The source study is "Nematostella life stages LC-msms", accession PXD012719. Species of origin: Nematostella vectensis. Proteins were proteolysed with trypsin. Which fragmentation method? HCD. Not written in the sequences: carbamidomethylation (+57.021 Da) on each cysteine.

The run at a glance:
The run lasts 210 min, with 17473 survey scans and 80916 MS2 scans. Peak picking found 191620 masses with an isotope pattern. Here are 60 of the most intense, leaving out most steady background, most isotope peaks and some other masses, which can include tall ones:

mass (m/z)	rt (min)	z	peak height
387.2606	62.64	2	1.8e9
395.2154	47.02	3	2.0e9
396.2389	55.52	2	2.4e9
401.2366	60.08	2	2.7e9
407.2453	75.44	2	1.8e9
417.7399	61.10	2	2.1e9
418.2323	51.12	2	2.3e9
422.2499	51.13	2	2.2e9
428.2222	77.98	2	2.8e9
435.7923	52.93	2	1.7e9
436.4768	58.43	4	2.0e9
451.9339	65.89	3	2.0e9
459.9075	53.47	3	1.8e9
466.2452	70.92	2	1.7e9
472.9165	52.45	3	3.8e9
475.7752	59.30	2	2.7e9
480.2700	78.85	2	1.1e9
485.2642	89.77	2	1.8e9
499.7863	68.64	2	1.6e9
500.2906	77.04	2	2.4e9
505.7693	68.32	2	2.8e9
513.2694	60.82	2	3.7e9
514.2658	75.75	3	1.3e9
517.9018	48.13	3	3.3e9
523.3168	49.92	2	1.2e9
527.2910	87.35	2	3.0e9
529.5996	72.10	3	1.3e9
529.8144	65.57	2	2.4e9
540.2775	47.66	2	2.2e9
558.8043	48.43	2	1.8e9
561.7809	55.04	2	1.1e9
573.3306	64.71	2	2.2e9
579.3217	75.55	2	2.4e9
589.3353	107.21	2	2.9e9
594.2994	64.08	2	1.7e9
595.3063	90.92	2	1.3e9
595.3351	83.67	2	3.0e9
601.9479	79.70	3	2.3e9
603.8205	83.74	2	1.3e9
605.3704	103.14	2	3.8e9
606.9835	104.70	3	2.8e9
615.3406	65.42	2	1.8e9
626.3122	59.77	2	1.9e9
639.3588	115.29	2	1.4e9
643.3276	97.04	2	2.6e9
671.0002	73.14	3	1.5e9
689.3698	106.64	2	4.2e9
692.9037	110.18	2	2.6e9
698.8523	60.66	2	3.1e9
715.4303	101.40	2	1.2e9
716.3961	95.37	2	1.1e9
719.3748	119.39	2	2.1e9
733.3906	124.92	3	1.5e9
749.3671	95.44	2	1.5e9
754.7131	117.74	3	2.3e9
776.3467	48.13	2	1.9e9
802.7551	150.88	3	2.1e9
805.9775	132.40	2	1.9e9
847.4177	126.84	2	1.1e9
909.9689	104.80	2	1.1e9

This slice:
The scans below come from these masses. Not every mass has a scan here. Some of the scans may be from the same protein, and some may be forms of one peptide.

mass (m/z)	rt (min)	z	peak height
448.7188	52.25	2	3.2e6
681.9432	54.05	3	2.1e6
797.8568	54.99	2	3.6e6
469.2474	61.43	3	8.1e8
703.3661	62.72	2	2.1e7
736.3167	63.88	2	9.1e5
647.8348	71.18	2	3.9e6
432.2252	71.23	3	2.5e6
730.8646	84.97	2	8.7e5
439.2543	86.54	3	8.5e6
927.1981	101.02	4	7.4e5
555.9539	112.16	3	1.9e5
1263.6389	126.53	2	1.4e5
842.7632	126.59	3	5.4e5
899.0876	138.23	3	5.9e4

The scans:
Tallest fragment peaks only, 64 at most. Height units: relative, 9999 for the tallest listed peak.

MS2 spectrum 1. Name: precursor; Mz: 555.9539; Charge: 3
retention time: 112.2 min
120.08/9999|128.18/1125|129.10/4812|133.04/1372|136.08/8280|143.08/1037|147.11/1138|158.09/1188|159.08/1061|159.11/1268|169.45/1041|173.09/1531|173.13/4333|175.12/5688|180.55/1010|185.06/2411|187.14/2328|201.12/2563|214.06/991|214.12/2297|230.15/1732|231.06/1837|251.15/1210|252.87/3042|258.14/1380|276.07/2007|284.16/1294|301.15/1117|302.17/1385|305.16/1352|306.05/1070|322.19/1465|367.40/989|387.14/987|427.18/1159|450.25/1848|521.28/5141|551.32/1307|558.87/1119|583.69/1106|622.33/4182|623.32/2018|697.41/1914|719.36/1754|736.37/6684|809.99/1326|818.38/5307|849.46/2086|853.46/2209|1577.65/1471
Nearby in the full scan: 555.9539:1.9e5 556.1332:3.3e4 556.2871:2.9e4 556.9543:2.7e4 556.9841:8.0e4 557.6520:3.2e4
Call: DDLTSLATLNTAQFR
Conf.: near certain
Competing matches: none close
Protein: Protein DD3-3 (NEMVEDRAFT_v1g190366, A7SJ97)
Ions assigned: 120.08 is immonium F, 158.09 is y1-NH3, 175.12 is y1, 231.06 is b2, 284.16 is int(LTS-H2O), 301.15 is int(TAQ), 302.17 is int(LTS), 305.16 is y2-NH3, 322.19 is y2, 427.18 is b4-H2O, 450.25 is y3, 521.28 is y4, 622.33 is y5, 736.37 is y6, 849.46 is y7

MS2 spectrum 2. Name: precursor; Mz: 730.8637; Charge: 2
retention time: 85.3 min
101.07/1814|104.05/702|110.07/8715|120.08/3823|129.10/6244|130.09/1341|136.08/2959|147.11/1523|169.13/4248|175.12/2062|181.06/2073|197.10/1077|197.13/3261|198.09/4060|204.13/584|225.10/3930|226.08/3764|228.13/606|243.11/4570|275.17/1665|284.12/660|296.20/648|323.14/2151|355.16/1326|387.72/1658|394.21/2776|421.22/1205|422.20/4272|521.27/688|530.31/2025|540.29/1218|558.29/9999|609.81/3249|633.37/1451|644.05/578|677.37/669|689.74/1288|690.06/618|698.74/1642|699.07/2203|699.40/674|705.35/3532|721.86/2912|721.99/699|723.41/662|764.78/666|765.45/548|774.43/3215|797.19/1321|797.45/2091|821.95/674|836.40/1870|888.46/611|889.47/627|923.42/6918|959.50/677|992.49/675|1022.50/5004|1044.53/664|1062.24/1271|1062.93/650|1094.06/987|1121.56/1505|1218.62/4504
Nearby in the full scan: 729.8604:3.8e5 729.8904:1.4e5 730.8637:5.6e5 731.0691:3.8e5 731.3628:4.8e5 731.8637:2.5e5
Call: QNPVVSMFPGEAGK
Conf.: near certain
Competing matches: none close
Protein: Protein DD3-3 (NEMVEDRAFT_v1g190366, A7SJ97)
Ions assigned: 101.07 is a1, 104.05 is immonium M, 120.08 is immonium F, 129.10 is y1-H2O, 130.09 is y1-NH3, 147.11 is y1, 169.13 is int(PV-CO), 197.13 is int(PV), 204.13 is y2, 225.10 is b2-H2O, 226.08 is b2-NH3, 243.11 is b2, 275.17 is y3, 284.12 is int(PGE), 296.20 is int(PVV), 323.14 is b3-NH3, 355.16 is int(PGEA), 421.22 is b4-H2O, 422.20 is b4-NH3, 521.27 is b5-NH3, 558.29 is y6, 609.81 is y12²⁺, 705.35 is y7, 721.86 is precursor-H2O²⁺, 836.40 is y8, 923.42 is y9, 1022.50 is y10, 1121.56 is y11, 1218.62 is y12

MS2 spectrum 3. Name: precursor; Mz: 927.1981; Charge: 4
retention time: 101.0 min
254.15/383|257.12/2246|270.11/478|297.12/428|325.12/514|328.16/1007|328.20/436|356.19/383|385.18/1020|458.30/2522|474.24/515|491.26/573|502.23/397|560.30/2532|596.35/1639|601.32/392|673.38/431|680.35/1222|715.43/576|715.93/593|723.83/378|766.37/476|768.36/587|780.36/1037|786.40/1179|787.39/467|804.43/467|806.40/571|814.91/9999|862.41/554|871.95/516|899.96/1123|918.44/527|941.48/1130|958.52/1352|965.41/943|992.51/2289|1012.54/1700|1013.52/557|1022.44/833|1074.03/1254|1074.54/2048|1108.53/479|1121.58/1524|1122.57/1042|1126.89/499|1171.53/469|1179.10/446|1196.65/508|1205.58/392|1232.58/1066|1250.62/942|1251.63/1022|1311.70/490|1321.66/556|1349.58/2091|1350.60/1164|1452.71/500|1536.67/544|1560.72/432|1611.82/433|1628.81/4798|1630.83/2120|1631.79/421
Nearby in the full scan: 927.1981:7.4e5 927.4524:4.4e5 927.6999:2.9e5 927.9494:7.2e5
Call: AANAGPLDAHVDGCPIYGQGIPGDYAIAHNMTPLTK
Conf.: very likely
Competing matches: none close
Protein: Ion transport domain-containing protein (NEMVEDRAFT_v1g248149, A7SYW3)
Ions assigned: 257.12 is b3, 270.11 is int(PGD), 328.16 is b4, 356.19 is int(GQGI), 385.18 is b5, 458.30 is y4, 680.35 is y12²⁺, 723.83 is b15²⁺, 766.37 is y14²⁺, 780.36 is b16²⁺, 786.40 is y22³⁺, 787.39 is y7-NH3, 804.43 is y7, 806.40 is y15-NH3²⁺, 814.91 is y15²⁺, 899.96 is y17²⁺, 918.44 is b10, 941.48 is y8, 992.51 is y19²⁺, 1012.54 is y9, 1074.03 is y20²⁺, 1074.54 is y20²⁺ isotope, 1121.58 is y21-H2O²⁺, 1126.89 is y32³⁺, 1171.53 is b13-H2O, 1179.10 is y22²⁺, 1196.65 is y11, 1250.62 is y23-NH3²⁺, 1349.58 is b14, 1628.81 is y15

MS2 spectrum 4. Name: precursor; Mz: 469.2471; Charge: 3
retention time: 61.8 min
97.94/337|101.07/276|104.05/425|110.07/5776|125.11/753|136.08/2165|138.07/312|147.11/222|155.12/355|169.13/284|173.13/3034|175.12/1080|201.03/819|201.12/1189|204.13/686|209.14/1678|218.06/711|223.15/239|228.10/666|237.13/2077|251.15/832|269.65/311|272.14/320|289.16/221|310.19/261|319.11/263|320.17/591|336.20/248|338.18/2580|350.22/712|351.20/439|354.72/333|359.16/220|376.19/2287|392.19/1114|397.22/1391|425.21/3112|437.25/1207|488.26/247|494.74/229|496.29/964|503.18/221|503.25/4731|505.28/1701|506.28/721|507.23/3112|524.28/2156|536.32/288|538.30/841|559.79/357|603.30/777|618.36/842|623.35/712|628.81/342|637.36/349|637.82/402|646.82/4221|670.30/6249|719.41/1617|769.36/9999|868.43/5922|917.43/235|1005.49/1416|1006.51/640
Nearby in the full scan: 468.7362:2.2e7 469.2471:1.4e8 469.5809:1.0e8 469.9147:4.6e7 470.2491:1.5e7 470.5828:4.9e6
Call: LSSLHVVYMSNR
Conf.: likely
Competing matches: none close
Ions assigned: 104.05 is immonium M, 110.07 is immonium H, 136.08 is immonium Y, 173.13 is a2, 175.12 is y1, 201.12 is b2, 209.14 is int(HV-CO), 223.15 is int(LH-CO), 237.13 is int(HV), 251.15 is int(LH), 269.65 is b5²⁺, 272.14 is y2-NH3, 289.16 is y2, 320.17 is int(SLH-H2O), 336.20 is int(HVV), 338.18 is int(SLH), 350.22 is int(LHV), 359.16 is y3-NH3, 376.19 is y3, 425.21 is int(SSLH), 437.25 is int(SLHV), 494.74 is y8-NH3²⁺, 503.25 is y8²⁺, 507.23 is y4, 538.30 is b5, 559.79 is y9²⁺, 603.30 is y10²⁺, 637.36 is b6, 637.82 is y11-H2O²⁺, 646.82 is y11²⁺, 670.30 is y5, 769.36 is y6, 868.43 is y7, 1005.49 is y8

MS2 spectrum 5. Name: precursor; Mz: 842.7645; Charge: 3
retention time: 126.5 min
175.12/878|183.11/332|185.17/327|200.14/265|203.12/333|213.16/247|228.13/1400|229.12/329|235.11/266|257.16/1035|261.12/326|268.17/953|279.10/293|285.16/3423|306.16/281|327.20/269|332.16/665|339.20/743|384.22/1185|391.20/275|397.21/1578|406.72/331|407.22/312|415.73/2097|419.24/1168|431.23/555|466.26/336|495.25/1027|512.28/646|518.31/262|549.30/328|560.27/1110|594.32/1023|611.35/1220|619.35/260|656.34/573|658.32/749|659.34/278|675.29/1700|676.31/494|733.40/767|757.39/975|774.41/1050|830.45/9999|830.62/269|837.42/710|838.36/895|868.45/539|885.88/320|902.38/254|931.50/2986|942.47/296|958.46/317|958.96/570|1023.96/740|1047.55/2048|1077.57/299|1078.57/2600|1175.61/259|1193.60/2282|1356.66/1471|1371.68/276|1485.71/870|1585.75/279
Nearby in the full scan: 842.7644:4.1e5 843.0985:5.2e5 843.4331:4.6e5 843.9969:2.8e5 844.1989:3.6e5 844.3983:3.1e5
Call: GNIVQVYPAVEYDFTPNTVLMR
Conf.: near certain
Competing matches: none close
Protein: Protein DD3-3 (NEMVEDRAFT_v1g190366, A7SJ97)
Ions assigned: 175.12 is y1, 185.17 is int(IV-CO), 200.14 is int(NI-CO), 213.16 is int(IV), 228.13 is int(NI), 229.12 is int(VE), 257.16 is a3, 261.12 is int(YP), 268.17 is int(PAV), 279.10 is int(YD), 285.16 is b3, 306.16 is y2, 327.20 is int(NIV), 332.16 is int(YPA), 384.22 is b4, 391.20 is int(QVY), 397.21 is int(PAVE), 406.72 is y7-H2O²⁺, 407.22 is y7-NH3²⁺, 415.73 is y7²⁺, 419.24 is y3, 431.23 is int(VYPA), 466.26 is y8²⁺, 495.25 is b5-NH3, 512.28 is b5, 518.31 is y4, 560.27 is int(PAVEY), 594.32 is b6-NH3, 611.35 is b6, 619.35 is y5, 656.34 is int(PNTVLM), 675.29 is int(PAVEYD), 733.40 is y6, 757.39 is b7-NH3, 774.41 is b7, 830.45 is y7, 931.50 is y8, 958.46 is y16²⁺, 958.96 is y16²⁺ isotope, 1078.57 is y9, 1193.60 is y10, 1356.66 is y11, 1485.71 is y12

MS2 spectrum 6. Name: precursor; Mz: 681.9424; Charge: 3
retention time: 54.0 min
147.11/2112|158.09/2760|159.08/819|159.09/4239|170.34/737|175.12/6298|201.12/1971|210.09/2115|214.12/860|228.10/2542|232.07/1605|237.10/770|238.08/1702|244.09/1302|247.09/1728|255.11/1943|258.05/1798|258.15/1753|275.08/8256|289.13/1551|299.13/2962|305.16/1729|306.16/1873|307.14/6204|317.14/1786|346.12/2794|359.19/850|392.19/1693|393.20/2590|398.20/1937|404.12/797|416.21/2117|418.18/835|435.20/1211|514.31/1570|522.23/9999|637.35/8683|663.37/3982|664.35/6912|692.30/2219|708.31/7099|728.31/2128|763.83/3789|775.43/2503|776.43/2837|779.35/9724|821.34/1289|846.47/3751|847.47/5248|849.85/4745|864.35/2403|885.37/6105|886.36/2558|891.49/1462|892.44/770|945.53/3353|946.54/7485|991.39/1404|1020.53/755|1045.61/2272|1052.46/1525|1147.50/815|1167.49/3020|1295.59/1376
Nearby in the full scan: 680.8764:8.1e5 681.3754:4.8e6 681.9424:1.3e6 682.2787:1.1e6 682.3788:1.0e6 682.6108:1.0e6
Call: NCAGDACKDCIAWSQCK
Conf.: near certain
Competing matches: none close
Protein: Band 7 domain-containing protein (NEMVEDRAFT_v1g231988, A7RM36)
Ions assigned: 147.11 is y1, 159.09 is immonium W, 232.07 is int(CA), 244.09 is int(AGD), 247.09 is a2, 258.05 is b2-NH3, 275.08 is b2, 289.13 is y2-H2O, 307.14 is y2, 346.12 is b3, 404.12 is int(CAGD), 418.18 is y3-NH3, 435.20 is y3, 522.23 is y4, 708.31 is y5, 728.31 is y11²⁺, 763.83 is y12²⁺, 779.35 is y6, 821.34 is y13²⁺, 849.85 is y14²⁺, 885.37 is y15²⁺, 892.44 is y7, 1052.46 is y8, 1167.49 is y9, 1295.59 is y10

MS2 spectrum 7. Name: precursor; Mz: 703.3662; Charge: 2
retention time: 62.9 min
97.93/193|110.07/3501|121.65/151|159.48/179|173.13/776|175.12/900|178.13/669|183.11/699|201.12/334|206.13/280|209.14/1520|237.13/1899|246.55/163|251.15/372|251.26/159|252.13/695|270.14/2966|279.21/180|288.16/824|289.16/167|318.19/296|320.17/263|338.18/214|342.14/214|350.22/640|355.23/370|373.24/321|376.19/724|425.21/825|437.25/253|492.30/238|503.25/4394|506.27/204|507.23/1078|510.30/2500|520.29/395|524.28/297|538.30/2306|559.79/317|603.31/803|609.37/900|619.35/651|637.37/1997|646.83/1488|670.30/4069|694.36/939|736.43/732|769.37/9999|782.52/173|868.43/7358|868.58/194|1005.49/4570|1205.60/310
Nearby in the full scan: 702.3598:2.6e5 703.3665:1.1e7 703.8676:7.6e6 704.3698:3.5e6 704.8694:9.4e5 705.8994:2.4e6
Call: LSSLHVVYMSNR
Conf.: likely
Competing matches: none close
Ions assigned: 110.07 is immonium H, 173.13 is a2, 175.12 is y1, 183.11 is b2-H2O, 201.12 is b2, 209.14 is int(HV-CO), 237.13 is int(HV), 251.15 is int(LH), 270.14 is b3-H2O, 288.16 is b3, 289.16 is y2, 320.17 is int(SLH-H2O), 338.18 is int(SLH), 350.22 is int(LHV), 376.19 is y3, 425.21 is int(SSLH), 437.25 is int(SLHV), 503.25 is y8²⁺, 507.23 is y4, 510.30 is a5, 520.29 is b5-H2O, 538.30 is b5, 559.79 is y9²⁺, 603.31 is y10²⁺, 609.37 is a6, 619.35 is b6-H2O, 637.37 is b6, 646.83 is y11²⁺, 670.30 is y5, 694.36 is precursor-H2O²⁺, 736.43 is b7, 769.37 is y6, 868.43 is y7, 1005.49 is y8, 1205.60 is y10

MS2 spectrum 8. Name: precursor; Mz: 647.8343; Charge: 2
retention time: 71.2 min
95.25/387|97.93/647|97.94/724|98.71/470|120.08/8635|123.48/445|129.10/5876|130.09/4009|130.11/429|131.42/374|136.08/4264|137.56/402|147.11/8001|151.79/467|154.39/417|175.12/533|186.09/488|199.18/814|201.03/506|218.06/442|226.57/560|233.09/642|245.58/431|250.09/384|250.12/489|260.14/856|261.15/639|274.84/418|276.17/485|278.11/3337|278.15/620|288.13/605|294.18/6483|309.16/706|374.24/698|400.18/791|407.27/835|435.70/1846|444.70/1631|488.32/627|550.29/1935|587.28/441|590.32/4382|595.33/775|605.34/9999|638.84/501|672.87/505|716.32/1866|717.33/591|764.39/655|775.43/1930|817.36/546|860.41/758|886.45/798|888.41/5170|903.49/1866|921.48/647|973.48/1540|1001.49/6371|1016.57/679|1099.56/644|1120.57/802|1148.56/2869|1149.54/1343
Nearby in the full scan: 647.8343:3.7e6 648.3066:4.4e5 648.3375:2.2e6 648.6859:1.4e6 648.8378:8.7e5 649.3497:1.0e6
Call: DRDTVETALFK
Conf.: near certain
Competing matches: none close
Protein: Band 7 domain-containing protein (NEMVEDRAFT_v1g231988, A7RM36)
Ions assigned: 120.08 is immonium F, 129.10 is y1-H2O, 130.09 is y1-NH3, 130.11 is y1-H2O isotope, 147.11 is y1, 276.17 is y2-H2O, 294.18 is y2, 400.18 is b7-H2O²⁺, 407.27 is y3, 435.70 is b8-H2O²⁺, 444.70 is b8²⁺, 587.28 is b5, 590.32 is y10²⁺, 716.32 is b6, 817.36 is b7, 860.41 is a8, 888.41 is b8, 1001.49 is b9, 1120.57 is a10, 1148.56 is b10

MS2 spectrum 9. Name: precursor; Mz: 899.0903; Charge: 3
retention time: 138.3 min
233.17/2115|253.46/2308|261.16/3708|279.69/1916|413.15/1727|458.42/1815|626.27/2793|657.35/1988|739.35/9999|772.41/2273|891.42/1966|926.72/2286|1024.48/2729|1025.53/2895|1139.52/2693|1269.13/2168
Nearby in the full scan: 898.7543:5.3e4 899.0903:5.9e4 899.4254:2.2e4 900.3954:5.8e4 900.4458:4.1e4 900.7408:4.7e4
Call: DTSLTIEHGVEELMDGDIICYQR as its M+1 isotope
Conf.: toss-up
Competing matches: none close
Protein: Ubiquitin carboxyl-terminal hydrolase 7 (NEMVEDRAFT_v1g172482, A7SNG8), if the peptide is right
Ions assigned: 626.27 is y4, 739.35 is y5, 1024.48 is y8, 1139.52 is y9

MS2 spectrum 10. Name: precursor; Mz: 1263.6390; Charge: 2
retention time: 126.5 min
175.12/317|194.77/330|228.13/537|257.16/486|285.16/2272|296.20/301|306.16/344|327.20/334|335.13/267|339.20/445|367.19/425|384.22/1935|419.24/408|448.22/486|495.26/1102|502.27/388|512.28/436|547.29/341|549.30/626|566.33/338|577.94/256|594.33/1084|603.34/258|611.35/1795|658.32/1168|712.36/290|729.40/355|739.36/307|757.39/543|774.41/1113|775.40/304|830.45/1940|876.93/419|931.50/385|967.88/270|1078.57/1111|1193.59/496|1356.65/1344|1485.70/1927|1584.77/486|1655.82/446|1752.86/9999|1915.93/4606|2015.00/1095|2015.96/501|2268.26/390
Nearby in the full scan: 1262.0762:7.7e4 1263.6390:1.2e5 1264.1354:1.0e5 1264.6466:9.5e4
Same neutral mass as scan 5, in a different charge state and at about the same time. Shared peaks include scan 5's y2, y3, y7, y8, y9, y10, y11 and y12.
Call: GNIVQVYPAVEYDFTPNTVLMR
Conf.: near certain
Competing matches: none close
Protein: Protein DD3-3 (NEMVEDRAFT_v1g190366, A7SJ97)
Ions assigned: 175.12 is y1, 228.13 is int(NI), 257.16 is a3, 285.16 is b3, 306.16 is y2, 327.20 is int(NIV), 367.19 is b4-NH3, 384.22 is b4, 419.24 is y3, 495.26 is b5-NH3, 512.28 is b5, 594.33 is b6-NH3, 611.35 is b6, 757.39 is b7-NH3, 774.41 is b7, 830.45 is y7, 876.93 is y15²⁺, 931.50 is y8, 1078.57 is y9, 1193.59 is y10, 1356.65 is y11, 1485.70 is y12, 1584.77 is y13, 1655.82 is y14, 1752.86 is y15, 1915.93 is y16, 2015.00 is y17

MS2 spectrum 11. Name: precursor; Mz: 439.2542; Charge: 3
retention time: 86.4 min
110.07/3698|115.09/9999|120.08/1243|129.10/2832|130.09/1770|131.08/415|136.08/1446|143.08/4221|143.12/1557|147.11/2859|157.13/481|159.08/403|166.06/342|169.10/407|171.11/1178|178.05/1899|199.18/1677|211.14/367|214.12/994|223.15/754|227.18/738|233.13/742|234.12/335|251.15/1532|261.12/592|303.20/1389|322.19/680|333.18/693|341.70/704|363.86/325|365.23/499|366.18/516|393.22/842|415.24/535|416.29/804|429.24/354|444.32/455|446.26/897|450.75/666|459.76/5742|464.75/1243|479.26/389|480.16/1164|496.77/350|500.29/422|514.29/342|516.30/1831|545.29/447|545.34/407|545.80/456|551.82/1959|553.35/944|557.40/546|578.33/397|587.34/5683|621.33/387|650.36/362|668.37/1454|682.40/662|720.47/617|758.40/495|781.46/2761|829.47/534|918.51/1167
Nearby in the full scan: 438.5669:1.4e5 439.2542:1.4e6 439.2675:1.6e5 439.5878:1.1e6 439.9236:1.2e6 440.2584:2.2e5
Call: ILPYFHGIISR
Conf.: near certain
Competing matches: none close
Protein: SH2 domain-containing protein (NEMVEDRAFT_v1g80195, A7RFH8)
Ions assigned: 110.07 is immonium H, 120.08 is immonium F, 136.08 is immonium Y, 199.18 is a2, 227.18 is b2, 341.70 is y6²⁺, 363.86 is y9³⁺, 415.24 is y7²⁺, 496.77 is y8²⁺, 545.29 is y9²⁺, 545.34 is y5, 682.40 is y6, 829.47 is y7

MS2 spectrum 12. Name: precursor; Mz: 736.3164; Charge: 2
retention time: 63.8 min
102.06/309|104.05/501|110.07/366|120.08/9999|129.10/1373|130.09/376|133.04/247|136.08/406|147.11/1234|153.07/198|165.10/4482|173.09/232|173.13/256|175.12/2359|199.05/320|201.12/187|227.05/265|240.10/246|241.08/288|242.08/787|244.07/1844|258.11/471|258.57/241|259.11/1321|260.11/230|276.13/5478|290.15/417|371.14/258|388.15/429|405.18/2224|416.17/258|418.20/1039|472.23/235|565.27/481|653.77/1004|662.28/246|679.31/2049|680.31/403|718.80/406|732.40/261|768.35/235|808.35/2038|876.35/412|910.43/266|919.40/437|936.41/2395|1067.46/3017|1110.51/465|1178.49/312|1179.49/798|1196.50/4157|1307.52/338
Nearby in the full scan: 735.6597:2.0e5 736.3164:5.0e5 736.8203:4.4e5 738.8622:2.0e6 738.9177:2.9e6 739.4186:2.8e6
Call: FQEMQENFQDR
Conf.: near certain
Competing matches: none close
Protein: Ion transport domain-containing protein (NEMVEDRAFT_v1g248149, A7SYW3)
Ions assigned: 102.06 is immonium E, 104.05 is immonium M, 120.08 is immonium F, 175.12 is y1, 240.10 is int(QE-H2O), 258.11 is int(QE), 259.11 is b2-NH3, 260.11 is int(MQ), 276.13 is b2, 290.15 is y2, 388.15 is b3-NH3, 405.18 is b3, 418.20 is y3, 565.27 is y4, 653.77 is y10-H2O²⁺, 662.28 is y5-NH3, 679.31 is y5, 808.35 is y6, 919.40 is y7-NH3, 936.41 is y7, 1067.46 is y8, 1178.49 is y9-H2O, 1196.50 is y9, 1307.52 is y10-NH3

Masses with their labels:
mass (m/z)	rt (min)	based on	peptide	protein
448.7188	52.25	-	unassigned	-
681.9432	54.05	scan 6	NCAGDACKDCIAWSQCK	Band 7 domain-containing protein (A7RM36)
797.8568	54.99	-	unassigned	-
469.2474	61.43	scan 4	LSSLHVVYMSNR (uncertain)	-
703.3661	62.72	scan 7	LSSLHVVYMSNR (uncertain)	-
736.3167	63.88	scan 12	FQEMQENFQDR	Ion transport domain-containing protein (A7SYW3)
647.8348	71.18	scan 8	DRDTVETALFK	Band 7 domain-containing protein (A7RM36)
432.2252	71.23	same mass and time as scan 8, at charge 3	DRDTVETALFK	Band 7 domain-containing protein (A7RM36)
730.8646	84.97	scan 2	QNPVVSMFPGEAGK	Protein DD3-3 (A7SJ97)
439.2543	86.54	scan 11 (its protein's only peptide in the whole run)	ILPYFHGIISR	SH2 domain-containing protein (A7RFH8) (rests on one peptide)
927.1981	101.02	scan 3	AANAGPLDAHVDGCPIYGQGIPGDYAIAHNMTPLTK	Ion transport domain-containing protein (A7SYW3)
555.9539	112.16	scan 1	DDLTSLATLNTAQFR	Protein DD3-3 (A7SJ97)
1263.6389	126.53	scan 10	GNIVQVYPAVEYDFTPNTVLMR	Protein DD3-3 (A7SJ97)
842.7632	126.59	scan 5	GNIVQVYPAVEYDFTPNTVLMR	Protein DD3-3 (A7SJ97)
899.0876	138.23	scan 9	DTSLTIEHGVEELMDGDIICYQR as its M+1 isotope (uncertain)	Ubiquitin carboxyl-terminal hydrolase 7 (A7SNG8), if the peptide is right

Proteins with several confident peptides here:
- Scans 1, 2, 5 and 10: 3 peptides of Protein DD3-3 (NEMVEDRAFT_v1g190366, A7SJ97). These scans cover residues 364-377, 425-446 and 519-533 of its 771 residues.
- Scans 3 and 12: 2 peptides of Ion transport domain-containing protein (NEMVEDRAFT_v1g248149, A7SYW3). These scans cover residues 905-940 and 1112-1122 of its 1148 residues.
- Scans 6 and 8: 2 peptides of Band 7 domain-containing protein (NEMVEDRAFT_v1g231988, A7RM36). These scans cover residues 2518-2528 and 2542-2558 of its 2700 residues.